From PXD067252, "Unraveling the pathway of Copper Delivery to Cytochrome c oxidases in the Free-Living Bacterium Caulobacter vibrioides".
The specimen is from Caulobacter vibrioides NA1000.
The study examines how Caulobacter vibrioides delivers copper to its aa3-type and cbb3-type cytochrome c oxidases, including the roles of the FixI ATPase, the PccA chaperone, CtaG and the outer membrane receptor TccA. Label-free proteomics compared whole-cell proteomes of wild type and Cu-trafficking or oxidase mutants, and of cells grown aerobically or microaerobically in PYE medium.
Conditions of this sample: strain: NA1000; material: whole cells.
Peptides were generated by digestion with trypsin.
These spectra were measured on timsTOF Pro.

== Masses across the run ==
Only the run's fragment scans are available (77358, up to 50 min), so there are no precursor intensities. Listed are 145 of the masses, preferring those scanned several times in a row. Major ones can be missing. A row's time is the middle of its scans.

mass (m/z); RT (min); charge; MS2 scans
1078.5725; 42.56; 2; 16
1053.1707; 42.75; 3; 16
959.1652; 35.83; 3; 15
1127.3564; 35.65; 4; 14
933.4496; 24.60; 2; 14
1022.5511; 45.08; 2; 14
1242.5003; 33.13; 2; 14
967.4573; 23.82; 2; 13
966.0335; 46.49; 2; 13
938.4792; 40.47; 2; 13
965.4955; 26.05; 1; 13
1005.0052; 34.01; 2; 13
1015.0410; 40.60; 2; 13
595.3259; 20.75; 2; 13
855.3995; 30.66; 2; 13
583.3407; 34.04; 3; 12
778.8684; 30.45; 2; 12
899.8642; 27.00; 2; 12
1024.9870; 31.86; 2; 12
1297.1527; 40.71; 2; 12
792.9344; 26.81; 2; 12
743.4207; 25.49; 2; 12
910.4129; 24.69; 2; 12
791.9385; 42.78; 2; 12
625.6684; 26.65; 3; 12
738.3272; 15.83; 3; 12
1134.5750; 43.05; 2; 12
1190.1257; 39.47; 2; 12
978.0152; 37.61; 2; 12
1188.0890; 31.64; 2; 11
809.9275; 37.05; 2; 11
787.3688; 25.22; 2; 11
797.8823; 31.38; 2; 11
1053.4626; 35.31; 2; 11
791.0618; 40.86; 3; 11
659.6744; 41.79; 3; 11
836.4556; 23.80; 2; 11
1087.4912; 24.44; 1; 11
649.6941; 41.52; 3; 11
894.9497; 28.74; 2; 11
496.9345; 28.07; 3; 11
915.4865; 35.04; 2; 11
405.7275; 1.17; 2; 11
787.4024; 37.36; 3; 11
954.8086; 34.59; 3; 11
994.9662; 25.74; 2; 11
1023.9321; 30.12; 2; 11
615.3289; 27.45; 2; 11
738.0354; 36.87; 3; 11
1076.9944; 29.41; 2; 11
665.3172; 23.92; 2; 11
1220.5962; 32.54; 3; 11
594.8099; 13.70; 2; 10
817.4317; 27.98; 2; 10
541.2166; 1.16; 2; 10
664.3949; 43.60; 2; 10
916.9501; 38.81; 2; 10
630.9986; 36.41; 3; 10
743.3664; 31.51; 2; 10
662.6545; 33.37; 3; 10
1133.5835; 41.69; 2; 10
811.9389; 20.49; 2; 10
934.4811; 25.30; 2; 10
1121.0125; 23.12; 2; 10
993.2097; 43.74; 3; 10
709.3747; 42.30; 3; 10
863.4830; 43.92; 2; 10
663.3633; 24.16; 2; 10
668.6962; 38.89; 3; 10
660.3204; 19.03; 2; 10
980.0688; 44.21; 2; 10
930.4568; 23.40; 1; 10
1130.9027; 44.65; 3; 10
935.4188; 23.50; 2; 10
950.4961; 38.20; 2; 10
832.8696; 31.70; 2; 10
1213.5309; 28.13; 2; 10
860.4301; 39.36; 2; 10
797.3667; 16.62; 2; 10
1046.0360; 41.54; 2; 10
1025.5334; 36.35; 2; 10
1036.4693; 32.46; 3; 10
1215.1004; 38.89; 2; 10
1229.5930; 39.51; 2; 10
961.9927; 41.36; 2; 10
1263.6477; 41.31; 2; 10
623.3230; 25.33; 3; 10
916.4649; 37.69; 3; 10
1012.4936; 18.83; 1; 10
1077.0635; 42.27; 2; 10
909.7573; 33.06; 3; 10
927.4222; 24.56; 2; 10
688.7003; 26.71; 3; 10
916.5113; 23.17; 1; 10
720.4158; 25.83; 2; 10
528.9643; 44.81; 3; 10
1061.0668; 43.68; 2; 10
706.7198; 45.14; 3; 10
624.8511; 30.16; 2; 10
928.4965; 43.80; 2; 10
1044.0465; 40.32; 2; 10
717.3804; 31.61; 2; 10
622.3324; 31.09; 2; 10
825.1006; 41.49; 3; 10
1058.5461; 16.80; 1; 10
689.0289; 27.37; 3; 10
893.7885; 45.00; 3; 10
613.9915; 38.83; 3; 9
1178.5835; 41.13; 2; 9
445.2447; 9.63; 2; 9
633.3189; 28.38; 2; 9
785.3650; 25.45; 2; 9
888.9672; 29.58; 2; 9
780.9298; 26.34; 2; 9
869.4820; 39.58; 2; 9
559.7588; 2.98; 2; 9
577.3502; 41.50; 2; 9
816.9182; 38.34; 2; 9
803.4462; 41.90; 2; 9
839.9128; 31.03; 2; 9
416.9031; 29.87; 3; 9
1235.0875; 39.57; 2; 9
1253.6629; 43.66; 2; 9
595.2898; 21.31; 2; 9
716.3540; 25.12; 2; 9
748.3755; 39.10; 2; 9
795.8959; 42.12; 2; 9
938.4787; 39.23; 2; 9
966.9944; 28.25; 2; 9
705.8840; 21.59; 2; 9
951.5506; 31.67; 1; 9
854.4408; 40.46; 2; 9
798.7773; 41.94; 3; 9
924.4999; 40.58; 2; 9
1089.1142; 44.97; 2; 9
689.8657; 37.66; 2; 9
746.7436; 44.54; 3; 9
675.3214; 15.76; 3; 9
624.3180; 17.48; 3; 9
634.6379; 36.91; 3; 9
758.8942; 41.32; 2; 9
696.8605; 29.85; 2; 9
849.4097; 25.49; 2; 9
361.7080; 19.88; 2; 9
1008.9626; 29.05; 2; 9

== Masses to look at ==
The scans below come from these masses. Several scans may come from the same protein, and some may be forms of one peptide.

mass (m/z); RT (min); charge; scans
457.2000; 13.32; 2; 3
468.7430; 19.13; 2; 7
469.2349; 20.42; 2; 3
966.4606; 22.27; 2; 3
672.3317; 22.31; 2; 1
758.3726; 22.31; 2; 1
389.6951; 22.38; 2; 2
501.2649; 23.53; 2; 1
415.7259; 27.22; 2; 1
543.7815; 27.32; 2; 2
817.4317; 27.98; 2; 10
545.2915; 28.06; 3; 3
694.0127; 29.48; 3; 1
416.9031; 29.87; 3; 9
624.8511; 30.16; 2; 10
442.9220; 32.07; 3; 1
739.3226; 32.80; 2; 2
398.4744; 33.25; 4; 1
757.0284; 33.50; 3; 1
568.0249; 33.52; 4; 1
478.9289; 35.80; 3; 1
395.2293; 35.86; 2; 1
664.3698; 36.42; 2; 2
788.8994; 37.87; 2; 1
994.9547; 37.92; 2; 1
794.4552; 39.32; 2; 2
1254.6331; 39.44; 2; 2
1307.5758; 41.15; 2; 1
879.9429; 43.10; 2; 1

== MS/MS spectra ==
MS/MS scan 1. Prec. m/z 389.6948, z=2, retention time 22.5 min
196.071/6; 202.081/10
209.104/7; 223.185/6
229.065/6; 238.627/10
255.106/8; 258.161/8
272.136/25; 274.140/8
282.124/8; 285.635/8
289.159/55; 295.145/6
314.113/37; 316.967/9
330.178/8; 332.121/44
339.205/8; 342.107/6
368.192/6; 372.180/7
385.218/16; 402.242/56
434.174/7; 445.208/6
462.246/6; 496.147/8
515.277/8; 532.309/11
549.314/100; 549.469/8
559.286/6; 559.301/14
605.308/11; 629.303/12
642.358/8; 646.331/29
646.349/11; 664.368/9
What it could be: no reliable match

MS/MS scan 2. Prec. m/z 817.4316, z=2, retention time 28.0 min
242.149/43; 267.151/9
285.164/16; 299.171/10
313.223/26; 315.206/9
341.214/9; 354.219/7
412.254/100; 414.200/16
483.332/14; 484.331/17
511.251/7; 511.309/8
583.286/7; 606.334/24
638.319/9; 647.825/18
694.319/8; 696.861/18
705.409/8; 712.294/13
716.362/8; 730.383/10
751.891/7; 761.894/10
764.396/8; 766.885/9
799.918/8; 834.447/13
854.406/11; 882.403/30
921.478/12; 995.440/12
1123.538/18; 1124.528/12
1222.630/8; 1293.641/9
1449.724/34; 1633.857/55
What it could be:
* LAGVGLDSSEVGHPPAK (firm)
Source protein: Adenine deaminase (CCNA_03284, B8H3Z4)
Interpreted peaks: y3 (315.21); y4 (412.25); y6 (606.33); y7 (705.41); y8 (834.45); y9 (921.48); y11 (1123.54); y13 (1293.64); y14^2+ (696.86); y15 (1449.72); b3 (242.15); b4 (341.21); y13-H2O^2+ (638.32); y15-H2O^2+ (716.36); y16-H2O^2+ (751.89); a4 (313.22); precursor (1633.86)

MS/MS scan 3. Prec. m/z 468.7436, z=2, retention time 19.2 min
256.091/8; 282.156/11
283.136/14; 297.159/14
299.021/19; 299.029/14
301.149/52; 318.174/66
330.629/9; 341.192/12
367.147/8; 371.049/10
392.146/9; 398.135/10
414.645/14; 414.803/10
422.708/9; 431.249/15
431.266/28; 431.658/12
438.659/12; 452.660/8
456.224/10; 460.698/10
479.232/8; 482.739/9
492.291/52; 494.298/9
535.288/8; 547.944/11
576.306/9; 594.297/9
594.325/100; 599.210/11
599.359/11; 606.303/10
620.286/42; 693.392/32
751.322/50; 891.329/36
What it could be:
* GGEVYINGK (firm)
Source protein: Signal peptidase I (CCNA_01629, A0A0H3C8K1)
Interpreted peaks: y3 (318.17); y4 (431.27); y5 (594.33); y6 (693.39); y3-NH3 (301.15)

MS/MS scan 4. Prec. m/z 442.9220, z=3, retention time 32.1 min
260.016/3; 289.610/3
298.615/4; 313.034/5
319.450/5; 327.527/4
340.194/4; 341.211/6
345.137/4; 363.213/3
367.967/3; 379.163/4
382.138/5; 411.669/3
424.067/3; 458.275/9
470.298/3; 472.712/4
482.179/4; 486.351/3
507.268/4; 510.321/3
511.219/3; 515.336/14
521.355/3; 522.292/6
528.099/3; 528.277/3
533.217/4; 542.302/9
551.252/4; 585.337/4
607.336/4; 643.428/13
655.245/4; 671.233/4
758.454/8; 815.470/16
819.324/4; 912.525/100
What it could be:
* LIGMPGDKVQIR (firm)
Source protein: Signal peptidase I (CCNA_01629, A0A0H3C8K1)
Interpreted peaks: y4 (515.34); y5 (643.43); y6 (758.45); y7 (815.47); y8 (912.53); y9^2+ (522.29); y11^2+ (607.34)

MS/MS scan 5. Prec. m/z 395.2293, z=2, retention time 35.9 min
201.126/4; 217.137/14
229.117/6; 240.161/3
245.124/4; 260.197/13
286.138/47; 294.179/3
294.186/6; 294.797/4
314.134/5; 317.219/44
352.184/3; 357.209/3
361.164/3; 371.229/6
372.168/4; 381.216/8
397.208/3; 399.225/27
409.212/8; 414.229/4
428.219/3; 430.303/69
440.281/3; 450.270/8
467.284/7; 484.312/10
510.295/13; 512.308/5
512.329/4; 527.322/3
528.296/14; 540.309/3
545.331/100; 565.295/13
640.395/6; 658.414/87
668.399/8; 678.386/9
What it could be:
* MLDLGLK (firm)
Source protein: Adenine deaminase (CCNA_03284, B8H3Z4)
Interpreted peaks: y2 (260.20); y3 (317.22); y4 (430.30); y5 (545.33); y6 (658.41); y5-H2O (527.32); a2 (217.14); int. LD-CO (201.13); int. LD (229.12); int. DLG (286.14); int. LDLG (399.23)

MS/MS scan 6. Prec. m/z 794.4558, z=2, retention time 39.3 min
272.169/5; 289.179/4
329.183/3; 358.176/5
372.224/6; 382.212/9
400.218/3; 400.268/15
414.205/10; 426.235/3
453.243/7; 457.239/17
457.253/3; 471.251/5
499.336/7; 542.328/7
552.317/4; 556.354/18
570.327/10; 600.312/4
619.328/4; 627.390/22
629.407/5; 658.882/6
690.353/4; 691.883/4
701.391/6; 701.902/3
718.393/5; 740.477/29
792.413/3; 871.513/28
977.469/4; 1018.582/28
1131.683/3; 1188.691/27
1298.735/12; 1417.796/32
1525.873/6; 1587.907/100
What it could be:
* AVTQGIFMLAGVKPR (firm)
Source protein: NAD(P)H-quinone reductase (CCNA_00279, A0A0H3C375)
Interpreted peaks: y2 (272.17); y3 (400.27); y4 (499.34); y5 (556.35); y6 (627.39); y7 (740.48); y8 (871.51); y9 (1018.58); y10 (1131.68); y11 (1188.69); y13 (1417.80); b4 (400.22); b5 (457.24); b6 (570.33); b13^2+ (658.88); b4-H2O (382.21); b6-H2O (552.32); b13-H2O (1298.74); a4 (372.22); a6 (542.33); precursor (1587.91); int. VTQ (329.18)

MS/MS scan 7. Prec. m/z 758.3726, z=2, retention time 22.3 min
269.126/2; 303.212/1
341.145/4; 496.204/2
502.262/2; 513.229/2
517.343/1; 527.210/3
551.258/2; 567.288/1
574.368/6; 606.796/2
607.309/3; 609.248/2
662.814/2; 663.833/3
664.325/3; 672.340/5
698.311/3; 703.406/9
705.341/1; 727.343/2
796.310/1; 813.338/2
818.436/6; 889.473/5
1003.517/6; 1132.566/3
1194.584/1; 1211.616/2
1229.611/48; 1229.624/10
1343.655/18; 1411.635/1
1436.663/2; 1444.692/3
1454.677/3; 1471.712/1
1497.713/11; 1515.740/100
What it could be:
* ATNPENADEGTIRK (firm)
Source protein: Nucleoside diphosphate kinase (ndk, B8GW43)
Interpreted peaks: y2 (303.21); y4 (517.34); y5 (574.37); y6 (703.41); y7 (818.44); y8 (889.47); y9 (1003.52); y9^2+ (502.26); y10 (1132.57); y11 (1229.61); y12 (1343.66); y13 (1444.69); b5 (513.23); b7 (698.31); b8 (813.34); y11-NH3^2+ (606.80); b3-H2O (269.13); b5-NH3 (496.20); b8-NH3 (796.31); precursor (1515.74); int. NPE (341.15); int. PENAD (527.21)

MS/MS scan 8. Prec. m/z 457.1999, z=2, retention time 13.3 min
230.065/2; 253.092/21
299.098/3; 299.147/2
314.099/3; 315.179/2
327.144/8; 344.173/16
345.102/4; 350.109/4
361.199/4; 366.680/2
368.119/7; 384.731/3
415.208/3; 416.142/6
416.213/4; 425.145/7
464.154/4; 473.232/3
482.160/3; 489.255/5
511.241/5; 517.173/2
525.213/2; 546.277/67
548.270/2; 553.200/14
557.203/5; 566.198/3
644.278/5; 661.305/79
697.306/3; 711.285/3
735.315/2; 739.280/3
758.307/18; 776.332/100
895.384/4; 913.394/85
What it could be:
* HDDGGAWR (firm)
Source protein: Riboflavin synthase (CCNA_00930, A0A0H3C6P4)
Interpreted peaks: y2 (361.20); y4 (489.26); y5 (546.28); y6 (661.31); y7 (776.33); b2 (253.09); b3 (368.12); b4 (425.15); b5 (482.16); b6 (553.20); b7 (739.28); y2-NH3 (344.17); y3-NH3 (415.21); y6-NH3 (644.28); b3-H2O (350.11); b5-H2O (464.15); a7 (711.29); precursor (913.39); int. DDGG (345.10)

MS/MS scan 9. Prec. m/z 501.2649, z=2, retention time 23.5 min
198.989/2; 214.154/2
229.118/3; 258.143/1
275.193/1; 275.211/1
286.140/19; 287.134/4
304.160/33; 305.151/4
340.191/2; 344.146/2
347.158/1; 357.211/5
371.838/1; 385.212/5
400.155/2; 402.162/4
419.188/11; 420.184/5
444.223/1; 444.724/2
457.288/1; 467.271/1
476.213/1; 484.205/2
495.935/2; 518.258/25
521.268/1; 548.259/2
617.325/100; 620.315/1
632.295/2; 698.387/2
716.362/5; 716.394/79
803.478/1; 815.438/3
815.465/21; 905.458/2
What it could be:
* GEVVVVDER (firm)
Source protein: Flagellar motor switch protein FliN (fliN, Q03593)
Interpreted peaks: y2 (304.16); y3 (419.19); y4 (518.26); y5 (617.33); y6 (716.39); y7 (815.47); b3 (286.14); b4 (385.21); y2-NH3 (287.13); y3-NH3 (402.16); y6-H2O (698.39); a3 (258.14); a4 (357.21); int. EV (229.12); int. VDE (344.15)

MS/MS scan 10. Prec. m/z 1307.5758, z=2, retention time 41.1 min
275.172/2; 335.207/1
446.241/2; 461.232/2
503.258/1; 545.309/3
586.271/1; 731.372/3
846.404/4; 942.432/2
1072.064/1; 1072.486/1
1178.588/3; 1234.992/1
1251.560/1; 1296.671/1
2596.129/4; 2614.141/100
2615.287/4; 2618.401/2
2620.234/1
What it could be: no peptide assigned
Part of the spectrum fits: IGFQVADNGFSQYDEGFNYADAGK (2+, m/z 1307.08): y3 (275.17); b4 (446.24); y5 (461.23); b5 (545.31); b7 (731.37); y9 (942.43)

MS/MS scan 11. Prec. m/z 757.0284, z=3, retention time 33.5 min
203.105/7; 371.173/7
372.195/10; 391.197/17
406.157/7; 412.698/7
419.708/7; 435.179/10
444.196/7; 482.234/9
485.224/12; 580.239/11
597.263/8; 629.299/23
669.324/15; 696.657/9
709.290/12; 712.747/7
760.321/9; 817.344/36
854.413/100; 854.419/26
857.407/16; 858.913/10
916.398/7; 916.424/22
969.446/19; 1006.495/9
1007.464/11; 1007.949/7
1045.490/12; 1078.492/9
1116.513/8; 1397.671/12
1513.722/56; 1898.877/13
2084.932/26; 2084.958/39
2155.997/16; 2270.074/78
What it could be:
* LAADGGAHAEIFFDPQTHTDR (firm)
Source protein: Adenine deaminase (CCNA_03284, B8H3Z4)
Interpreted peaks: y3 (391.20); y5 (629.30); y7 (854.41); y8 (969.45); y8^2+ (485.22); y9 (1116.51); y14^2+ (857.41); y17 (1898.88); y18^2+ (1007.46); y19 (2084.93); y20 (2156.00); y20^2+ (1078.49); b11 (1006.50); b14-H2O (1397.67)
Probable second peptide in the scan: TGEFYVGYDGSYR (2+, m/z 757.33): y4 (482.23); y5 (597.26); y7 (817.34); y8 (916.42)

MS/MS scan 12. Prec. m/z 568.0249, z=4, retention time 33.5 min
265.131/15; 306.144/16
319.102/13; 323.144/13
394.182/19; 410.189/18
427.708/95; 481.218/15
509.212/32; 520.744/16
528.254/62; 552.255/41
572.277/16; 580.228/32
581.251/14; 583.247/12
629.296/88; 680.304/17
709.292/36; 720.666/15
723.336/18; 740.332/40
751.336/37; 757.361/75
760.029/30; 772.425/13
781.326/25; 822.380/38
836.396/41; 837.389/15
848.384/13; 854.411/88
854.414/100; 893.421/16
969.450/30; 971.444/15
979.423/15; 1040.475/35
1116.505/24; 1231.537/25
Same neutral mass as scan 11, at another charge and at about the same time. Recurring here: scan 11's y5, y7, y8 and y9.
What it could be:
* LAADGGAHAEIFFDPQTHTDR (good)
Source protein: Adenine deaminase (CCNA_03284, B8H3Z4)
Interpreted peaks: y4 (528.25); y5 (629.30); y6 (757.36); y7 (854.41); y7^2+ (427.71); y8 (969.45); y9 (1116.51); b10 (893.42); y5-H2O^2+ (306.14); y6-NH3 (740.33); y7-H2O (836.40); y7-NH3 (837.39); y14-H2O^2+ (848.38); int. GGAH (323.14); int. PQTHTD (680.30)

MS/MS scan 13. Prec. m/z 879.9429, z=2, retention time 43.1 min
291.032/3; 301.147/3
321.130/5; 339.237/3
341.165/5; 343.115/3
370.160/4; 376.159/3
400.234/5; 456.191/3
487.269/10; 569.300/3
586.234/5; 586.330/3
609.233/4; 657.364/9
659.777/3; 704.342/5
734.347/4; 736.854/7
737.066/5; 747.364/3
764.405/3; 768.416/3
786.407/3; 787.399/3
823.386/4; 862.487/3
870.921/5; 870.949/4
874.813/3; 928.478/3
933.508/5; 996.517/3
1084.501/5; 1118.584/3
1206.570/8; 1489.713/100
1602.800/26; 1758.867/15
What it could be:
* GVIPWGDTFEGISPAGR (good)
Source protein: Uncharacterized protein (CCNA_02272, A0A0H3CA95)
Interpreted peaks: y4 (400.23); y5 (487.27); y7 (657.36); y8 (786.41); y12 (1206.57); y14 (1489.71); y15 (1602.80); y14-NH3^2+ (736.85); b10-H2O (1084.50); precursor-H2O^2+ (870.95); int. PWG (341.17); int. PWGD (456.19)

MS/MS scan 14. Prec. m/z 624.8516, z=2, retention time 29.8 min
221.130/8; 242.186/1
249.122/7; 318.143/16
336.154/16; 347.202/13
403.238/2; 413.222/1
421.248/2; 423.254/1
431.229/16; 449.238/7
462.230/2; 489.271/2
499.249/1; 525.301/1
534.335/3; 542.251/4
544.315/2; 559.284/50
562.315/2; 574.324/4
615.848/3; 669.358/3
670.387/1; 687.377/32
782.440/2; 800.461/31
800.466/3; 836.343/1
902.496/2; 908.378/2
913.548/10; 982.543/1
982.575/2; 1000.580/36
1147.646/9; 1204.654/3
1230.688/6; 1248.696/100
What it could be:
* TFSIIKPDATR (firm)
Source protein: Nucleoside diphosphate kinase (ndk, B8GW43)
Interpreted peaks: y3 (347.20); y4 (462.23); y5 (559.28); y6 (687.38); y7 (800.46); y8 (913.55); y9 (1000.58); y10 (1147.65); y10^2+ (574.32); b2 (249.12); b3 (336.15); b4 (449.24); b5 (562.32); b8 (902.50); y5-NH3 (542.25); y6-H2O (669.36); y7-H2O (782.44); y9-H2O (982.58); b3-H2O (318.14); b4-H2O (431.23); b5-H2O (544.32); a2 (221.13); precursor-H2O^2+ (615.85); precursor (1248.70); int. IK (242.19)

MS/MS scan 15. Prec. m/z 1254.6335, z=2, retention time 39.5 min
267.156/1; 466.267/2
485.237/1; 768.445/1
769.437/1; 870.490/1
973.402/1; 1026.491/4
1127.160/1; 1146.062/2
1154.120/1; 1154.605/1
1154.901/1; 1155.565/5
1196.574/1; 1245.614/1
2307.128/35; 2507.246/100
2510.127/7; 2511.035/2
What it could be: unassigned

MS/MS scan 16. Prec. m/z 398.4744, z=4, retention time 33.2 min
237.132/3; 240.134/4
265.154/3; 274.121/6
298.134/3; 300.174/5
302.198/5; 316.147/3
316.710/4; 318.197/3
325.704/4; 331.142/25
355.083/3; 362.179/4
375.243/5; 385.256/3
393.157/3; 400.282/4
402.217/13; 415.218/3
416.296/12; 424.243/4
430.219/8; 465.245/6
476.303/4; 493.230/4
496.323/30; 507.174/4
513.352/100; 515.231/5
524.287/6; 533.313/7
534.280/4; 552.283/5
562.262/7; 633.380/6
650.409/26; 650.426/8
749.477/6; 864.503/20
What it could be:
* LC(cam)GVPSLDVHPLKR (firm)
Source protein: Adenine deaminase (CCNA_03284, B8H3Z4)
Interpreted peaks: y3 (416.30); y4 (513.35); y5 (650.41); y5^2+ (325.70); y6 (749.48); y6^2+ (375.24); y7 (864.50); b2 (274.12); b3 (331.14); b4 (430.22); y4-NH3 (496.32); y5-NH3 (633.38); y7-NH3^2+ (424.24); a4 (402.22); int. VH (237.13); int. SLDV (415.22); int. LDVH (465.25)

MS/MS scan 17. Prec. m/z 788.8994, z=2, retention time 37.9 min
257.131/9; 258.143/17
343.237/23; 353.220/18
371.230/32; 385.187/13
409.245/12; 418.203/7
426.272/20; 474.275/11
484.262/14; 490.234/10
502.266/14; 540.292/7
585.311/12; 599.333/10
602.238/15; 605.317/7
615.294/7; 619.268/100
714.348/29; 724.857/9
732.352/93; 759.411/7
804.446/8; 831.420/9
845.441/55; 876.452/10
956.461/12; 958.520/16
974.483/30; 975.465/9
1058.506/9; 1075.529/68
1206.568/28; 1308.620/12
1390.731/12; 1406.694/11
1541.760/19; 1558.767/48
What it could be:
* LGVTMTEIIKDGDQG (firm)
Source protein: Flagellar motor switch protein FliN (fliN, Q03593)
Interpreted peaks: y6 (619.27); y9 (974.48); y10 (1075.53); y11 (1206.57); y13 (1406.69); b4 (371.23); b5 (502.27); b7 (732.35); b8 (845.44); b9 (958.52); y6-NH3 (602.24); y9-H2O (956.46); y10-NH3 (1058.51); b4-H2O (353.22); b5-H2O (484.26); b6-H2O (585.31); b7-H2O (714.35); a5 (474.28); int. GVT (258.14)

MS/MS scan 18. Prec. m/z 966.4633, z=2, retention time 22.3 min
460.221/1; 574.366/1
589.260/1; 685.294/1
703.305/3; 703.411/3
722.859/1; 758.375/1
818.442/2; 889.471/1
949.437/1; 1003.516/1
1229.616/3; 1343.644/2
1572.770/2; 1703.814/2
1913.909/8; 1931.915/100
Relative to scan 7, this peptide measures about 416.18 Da heavier. The peaks in common include that scan's y5, y6, y7, y8, y9, y11 and y12.
What it could be:
* EVMGATNPENADEGTIRK (firm)
Source protein: Nucleoside diphosphate kinase (ndk, B8GW43)
Interpreted peaks: y5 (574.37); y6 (703.41); y7 (818.44); y8 (889.47); y9 (1003.52); y11 (1229.62); y12 (1343.64); y13^2+ (722.86); y14^2+ (758.38); y15 (1572.77); y16 (1703.81); b6 (589.26); b7 (703.31); b7-H2O (685.29); precursor (1931.92)

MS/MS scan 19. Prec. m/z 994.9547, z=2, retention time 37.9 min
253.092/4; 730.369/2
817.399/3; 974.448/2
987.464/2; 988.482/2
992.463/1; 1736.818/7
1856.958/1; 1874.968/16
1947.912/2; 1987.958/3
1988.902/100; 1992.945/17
What it could be:
* HDPGGEADFFVSPETLDR (tentative)
Source protein: Riboflavin synthase (CCNA_00930, A0A0H3C6P4), if the peptide is right
Interpreted peaks: y6 (730.37); y7 (817.40); y16 (1736.82); b2 (253.09); precursor (1988.90)

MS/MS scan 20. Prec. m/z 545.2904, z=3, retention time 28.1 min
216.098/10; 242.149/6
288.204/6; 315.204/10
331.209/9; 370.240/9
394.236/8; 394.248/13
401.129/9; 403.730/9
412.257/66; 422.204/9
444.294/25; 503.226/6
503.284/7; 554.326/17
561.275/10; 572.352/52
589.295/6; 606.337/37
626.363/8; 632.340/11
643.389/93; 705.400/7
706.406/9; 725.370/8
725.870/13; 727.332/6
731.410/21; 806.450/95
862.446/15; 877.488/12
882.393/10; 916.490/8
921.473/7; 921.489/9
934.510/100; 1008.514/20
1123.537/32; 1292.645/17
The same neutral mass as scan 2, at another charge and at about the same time. Shared peaks include that scan's b3, y3, y4, y6, y7, y9 and y11.
What it could be:
* LAGVGLDSSEVGHPPAK (firm)
Source protein: Adenine deaminase (CCNA_03284, B8H3Z4)
Interpreted peaks: y3 (315.20); y4 (412.26); y6 (606.34); y7 (705.40); y9 (921.47); y10 (1008.51); y11 (1123.54); y15^2+ (725.37); b3 (242.15); b7 (626.36); y4-H2O (394.25); y15^2+ 13C (725.87)

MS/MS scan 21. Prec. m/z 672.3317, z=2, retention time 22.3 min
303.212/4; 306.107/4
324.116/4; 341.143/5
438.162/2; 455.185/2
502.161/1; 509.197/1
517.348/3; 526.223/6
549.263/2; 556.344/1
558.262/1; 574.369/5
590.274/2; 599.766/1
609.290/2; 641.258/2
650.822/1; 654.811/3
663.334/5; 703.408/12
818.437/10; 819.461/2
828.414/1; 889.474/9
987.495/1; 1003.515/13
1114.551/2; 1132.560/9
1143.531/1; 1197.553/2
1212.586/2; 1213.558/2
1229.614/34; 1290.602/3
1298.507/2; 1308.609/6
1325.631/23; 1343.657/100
Relative to scan 7, the neutral mass is about 172.08 Da lighter. Recurring here: that scan's y4, y5, y6, y7, y8, y9, y10 and y11. Shifted by that mass: that scan's b5 to 341.14 (b3 here), b7 to 526.22 (b5 here), b8 to 641.26 (b6 here).
What it could be:
* NPENADEGTIRK (firm)
Source protein: Nucleoside diphosphate kinase (ndk, B8GW43)
Interpreted peaks: y2 (303.21); y4 (517.35); y5 (574.37); y6 (703.41); y7 (818.44); y8 (889.47); y9 (1003.52); y10 (1132.56); y11 (1229.61); b3 (341.14); b4 (455.19); b5 (526.22); b6 (641.26); b11 (1197.55); y10-H2O (1114.55); y10-NH3^2+ (558.26); y11-NH3 (1212.59); b3-NH3 (324.12); b4-NH3 (438.16); b5-NH3 (509.20); b11-H2O^2+ (590.27); precursor-H2O^2+ (663.33); precursor (1343.66)

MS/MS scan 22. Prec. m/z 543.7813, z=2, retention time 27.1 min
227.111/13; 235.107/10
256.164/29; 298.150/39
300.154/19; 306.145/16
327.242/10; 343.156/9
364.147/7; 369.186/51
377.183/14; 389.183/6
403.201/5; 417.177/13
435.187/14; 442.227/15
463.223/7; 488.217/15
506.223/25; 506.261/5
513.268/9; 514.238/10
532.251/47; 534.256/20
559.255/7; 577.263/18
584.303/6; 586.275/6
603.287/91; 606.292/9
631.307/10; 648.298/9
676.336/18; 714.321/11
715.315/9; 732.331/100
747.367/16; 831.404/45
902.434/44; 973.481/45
What it could be:
* IAAVEAYAAAH (firm)
Source protein: Adenine deaminase (CCNA_03284, B8H3Z4)
Interpreted peaks: y2 (227.11); y3 (298.15); y4 (369.19); y5 (532.25); y6 (603.29); y7 (732.33); y8 (831.40); y9 (902.43); y10 (973.48); b3 (256.16); y7-H2O (714.32); int. AY (235.11); int. AVE (300.15); int. AYA (306.15); int. EAY (364.15); int. AYAA (377.18); int. EAYA (435.19)

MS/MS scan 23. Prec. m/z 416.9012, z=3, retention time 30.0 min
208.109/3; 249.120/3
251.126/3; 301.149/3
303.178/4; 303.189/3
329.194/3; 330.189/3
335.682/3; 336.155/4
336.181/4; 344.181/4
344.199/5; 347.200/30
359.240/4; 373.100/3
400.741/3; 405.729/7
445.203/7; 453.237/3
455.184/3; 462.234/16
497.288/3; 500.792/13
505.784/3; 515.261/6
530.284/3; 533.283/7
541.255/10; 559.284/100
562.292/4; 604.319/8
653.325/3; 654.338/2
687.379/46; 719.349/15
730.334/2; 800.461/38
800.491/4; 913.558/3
The same neutral mass as scan 14, in a different charge state and at about the same time. The peaks in common include that scan's b2, b3, y3, y4, y5, y6, y7 and y8.
What it could be:
* TFSIIKPDATR (firm)
Source protein: Nucleoside diphosphate kinase (ndk, B8GW43)
Interpreted peaks: y3 (347.20); y4 (462.23); y5 (559.28); y6 (687.38); y6^2+ (344.20); y7 (800.46); y7^2+ (400.74); y8 (913.56); y9^2+ (500.79); b2 (249.12); b3 (336.16); y3-H2O (329.19); y4-NH3 (445.20); y6-NH3^2+ (335.68)

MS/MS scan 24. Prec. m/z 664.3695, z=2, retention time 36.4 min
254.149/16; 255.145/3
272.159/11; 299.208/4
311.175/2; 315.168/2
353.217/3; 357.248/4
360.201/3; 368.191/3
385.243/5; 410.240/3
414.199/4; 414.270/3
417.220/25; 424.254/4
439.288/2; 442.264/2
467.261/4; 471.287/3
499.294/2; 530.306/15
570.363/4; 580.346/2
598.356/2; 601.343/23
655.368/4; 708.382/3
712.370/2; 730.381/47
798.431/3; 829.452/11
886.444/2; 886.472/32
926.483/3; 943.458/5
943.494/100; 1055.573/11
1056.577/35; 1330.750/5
What it could be:
* ASIIGGVEAIGAGGR (firm)
Source protein: NAD(P)H-quinone reductase (CCNA_00279, A0A0H3C375)
Interpreted peaks: y4 (360.20); y5 (417.22); y6 (530.31); y7 (601.34); y8 (730.38); y9 (829.45); y10 (886.47); y11 (943.49); y12 (1056.58); b3 (272.16); b4 (385.24); b5 (442.26); b6 (499.29); b7 (598.36); b9 (798.43); y8-H2O (712.37); y11-NH3 (926.48); b3-H2O (254.15); b5-H2O (424.25); b7-H2O (580.35); a4 (357.25); a5 (414.27); a7 (570.36); precursor-H2O^2+ (655.37)

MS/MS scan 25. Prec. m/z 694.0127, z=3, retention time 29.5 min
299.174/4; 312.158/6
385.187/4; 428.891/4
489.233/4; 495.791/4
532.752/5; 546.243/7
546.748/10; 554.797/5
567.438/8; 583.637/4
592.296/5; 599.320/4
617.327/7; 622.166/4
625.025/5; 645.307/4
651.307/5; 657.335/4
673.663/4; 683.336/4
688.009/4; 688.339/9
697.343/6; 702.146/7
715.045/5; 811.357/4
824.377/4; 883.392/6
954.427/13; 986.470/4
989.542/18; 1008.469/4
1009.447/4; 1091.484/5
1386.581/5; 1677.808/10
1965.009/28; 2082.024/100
What it could be: none found

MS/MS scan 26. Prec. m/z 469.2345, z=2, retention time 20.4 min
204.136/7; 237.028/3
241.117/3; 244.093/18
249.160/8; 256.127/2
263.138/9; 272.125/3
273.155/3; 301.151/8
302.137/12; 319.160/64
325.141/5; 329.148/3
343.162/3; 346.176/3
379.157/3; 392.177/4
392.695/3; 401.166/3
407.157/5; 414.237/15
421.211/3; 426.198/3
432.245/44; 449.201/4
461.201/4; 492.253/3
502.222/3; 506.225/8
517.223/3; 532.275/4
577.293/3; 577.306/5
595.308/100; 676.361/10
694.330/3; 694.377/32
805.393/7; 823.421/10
Relative to scan 3, the neutral mass is about 0.98 Da heavier. Shifted by that mass: scan 3's y3 to 319.16, y4 to 432.25, y5 to 595.31, y6 to 694.38.
What it could be:
* GGEVYIN(deam)GK (firm)
Source protein: Signal peptidase I (CCNA_01629, A0A0H3C8K1)
Interpreted peaks: y2 (204.14); y3 (319.16); y4 (432.25); y5 (595.31); y6 (694.38); y7 (823.42); b3 (244.09); b4 (343.16); b5 (506.23); y3-H2O (301.15); y3-NH3 (302.14); y4-H2O (414.24); int. VY (263.14); int. GEVY (449.20)

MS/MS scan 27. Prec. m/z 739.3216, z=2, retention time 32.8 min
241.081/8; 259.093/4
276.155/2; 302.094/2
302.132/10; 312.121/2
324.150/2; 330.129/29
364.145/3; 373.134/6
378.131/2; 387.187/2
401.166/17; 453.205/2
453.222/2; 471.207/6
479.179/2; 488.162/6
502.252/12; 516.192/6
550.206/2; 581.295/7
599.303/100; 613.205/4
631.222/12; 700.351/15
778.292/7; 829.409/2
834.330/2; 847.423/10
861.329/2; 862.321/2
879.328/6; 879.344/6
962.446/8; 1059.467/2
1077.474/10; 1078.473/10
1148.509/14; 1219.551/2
What it could be:
* (ac)-TDAADDFTPPEEK (firm)
Source protein: Signal peptidase I (CCNA_01629, A0A0H3C8K1)
Interpreted peaks: y2 (276.16); y4 (502.25); y5 (599.30); y6 (700.35); y7 (847.42); y8 (962.45); y9 (1077.47); y10 (1148.51); y11 (1219.55); b2 (259.09); b3 (330.13); b4 (401.17); b5 (516.19); b6 (631.22); b7 (778.29); b8 (879.34); y3-H2O (387.19); y5-H2O (581.30); y7-H2O (829.41); y9-H2O (1059.47); b2-H2O (241.08); b3-H2O (312.12); b6-H2O (613.21); b8-H2O (861.33); a3 (302.13); int. DAAD (373.13); int. DDF (378.13); int. DDFT (479.18); y9 13C (1078.47)

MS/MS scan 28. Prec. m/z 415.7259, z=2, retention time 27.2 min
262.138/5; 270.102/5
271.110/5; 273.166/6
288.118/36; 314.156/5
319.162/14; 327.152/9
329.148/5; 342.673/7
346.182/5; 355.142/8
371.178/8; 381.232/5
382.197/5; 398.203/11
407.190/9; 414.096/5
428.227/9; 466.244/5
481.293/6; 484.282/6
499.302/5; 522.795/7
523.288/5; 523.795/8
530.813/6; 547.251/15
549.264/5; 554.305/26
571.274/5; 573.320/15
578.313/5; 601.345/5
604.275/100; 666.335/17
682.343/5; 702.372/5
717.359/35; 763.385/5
What it could be:
* LIGMPGDK (firm)
Source protein: Signal peptidase I (CCNA_01629, A0A0H3C8K1)
Interpreted peaks: y2 (262.14); y3 (319.16); y5 (547.25); y6 (604.28); y7 (717.36); y4-H2O (398.20); b7-H2O (666.34)

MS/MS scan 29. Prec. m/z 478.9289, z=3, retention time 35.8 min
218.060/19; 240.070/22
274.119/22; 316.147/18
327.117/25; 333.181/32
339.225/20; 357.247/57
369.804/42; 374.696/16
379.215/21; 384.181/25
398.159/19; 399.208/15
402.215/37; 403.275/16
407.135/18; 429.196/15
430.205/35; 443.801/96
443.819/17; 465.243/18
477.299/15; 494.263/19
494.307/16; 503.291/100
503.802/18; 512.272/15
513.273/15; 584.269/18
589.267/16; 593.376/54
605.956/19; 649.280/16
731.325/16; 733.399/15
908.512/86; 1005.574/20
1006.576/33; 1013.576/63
Relative to scan 16, this peptide measures about 156.10 Da lighter. Shared peaks include scan 16's b2. Moved by the same mass: scan 16's y4 to 357.25 (y3 here), y5 to 494.31 (y4 here), y6 to 593.38 (y5 here).
What it could be:
* LC(cam)GVPSLDVHPLK (firm)
Source protein: Adenine deaminase (CCNA_03284, B8H3Z4)
Interpreted peaks: y3 (357.25); y4 (494.31); y5 (593.38); y8 (908.51); y9 (1005.57); y9^2+ (503.29); b2 (274.12); b4 (430.21); a4 (402.22); int. SLD (316.15); int. LDVH (465.24); int. PSLDV (512.27)

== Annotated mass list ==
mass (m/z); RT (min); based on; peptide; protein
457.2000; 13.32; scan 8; HDDGGAWR; Riboflavin synthase (A0A0H3C6P4)
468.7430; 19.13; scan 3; GGEVYINGK; Signal peptidase I (A0A0H3C8K1)
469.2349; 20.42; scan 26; GGEVYIN(deam)GK; Signal peptidase I (A0A0H3C8K1)
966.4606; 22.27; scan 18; EVMGATNPENADEGTIRK; ndk
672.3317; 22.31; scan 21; NPENADEGTIRK; ndk
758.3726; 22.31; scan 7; ATNPENADEGTIRK; ndk
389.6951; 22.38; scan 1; unlabelled; -
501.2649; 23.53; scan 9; GEVVVVDER; fliN
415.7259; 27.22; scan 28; LIGMPGDK; Signal peptidase I (A0A0H3C8K1)
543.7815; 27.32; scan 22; IAAVEAYAAAH; CCNA_03284
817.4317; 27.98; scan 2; LAGVGLDSSEVGHPPAK; CCNA_03284
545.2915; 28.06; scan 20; LAGVGLDSSEVGHPPAK; CCNA_03284
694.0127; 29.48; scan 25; unlabelled; -
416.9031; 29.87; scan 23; TFSIIKPDATR; ndk
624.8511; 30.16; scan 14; TFSIIKPDATR; ndk
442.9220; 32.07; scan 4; LIGMPGDKVQIR; Signal peptidase I (A0A0H3C8K1)
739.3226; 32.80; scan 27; (ac)-TDAADDFTPPEEK; Signal peptidase I (A0A0H3C8K1)
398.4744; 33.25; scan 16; LC(cam)GVPSLDVHPLKR; CCNA_03284
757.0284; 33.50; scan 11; LAADGGAHAEIFFDPQTHTDR; CCNA_03284
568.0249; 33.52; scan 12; LAADGGAHAEIFFDPQTHTDR; CCNA_03284
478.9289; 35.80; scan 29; LC(cam)GVPSLDVHPLK; CCNA_03284
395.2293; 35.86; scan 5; MLDLGLK; CCNA_03284
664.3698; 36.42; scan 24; ASIIGGVEAIGAGGR; NAD(P)H-quinone reductase (A0A0H3C375)
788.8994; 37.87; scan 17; LGVTMTEIIKDGDQG; fliN
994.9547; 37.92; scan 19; HDPGGEADFFVSPETLDR (uncertain); Riboflavin synthase (A0A0H3C6P4), if the peptide is right
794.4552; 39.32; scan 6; AVTQGIFMLAGVKPR; NAD(P)H-quinone reductase (A0A0H3C375)
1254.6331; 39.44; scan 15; unlabelled; -
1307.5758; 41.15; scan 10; unlabelled; -
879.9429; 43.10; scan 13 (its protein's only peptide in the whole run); GVIPWGDTFEGISPAGR; Uncharacterized protein (A0A0H3CA95) (rests on one peptide)

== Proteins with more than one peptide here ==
- Scans 2, 5, 11, 12, 16, 20, 22 and 29: 6 peptides of Adenine deaminase (CCNA_03284, B8H3Z4). These scans cover residues 95-115, 170-186, 259-279 and 334-344 of its 344 residues.
- Scans 3, 4, 26, 27 and 28: 4 peptides of Signal peptidase I (CCNA_01629, A0A0H3C8K1). These scans cover residues 2-14 and 114-134 of its 281 residues.
- Scans 6 and 24: 2 peptides of NAD(P)H-quinone reductase (CCNA_00279, A0A0H3C375). These scans cover residues 151-165 and 167-181 of its 196 residues.
- Scans 7, 14, 18, 21 and 23: 4 peptides of Nucleoside diphosphate kinase (ndk, B8GW43). These scans cover residues 5-15 and 87-104 of its 139 residues.
- Scans 9 and 17: 2 peptides of Flagellar motor switch protein FliN (fliN, Q03593). These scans cover residues 87-110 of its 110 residues.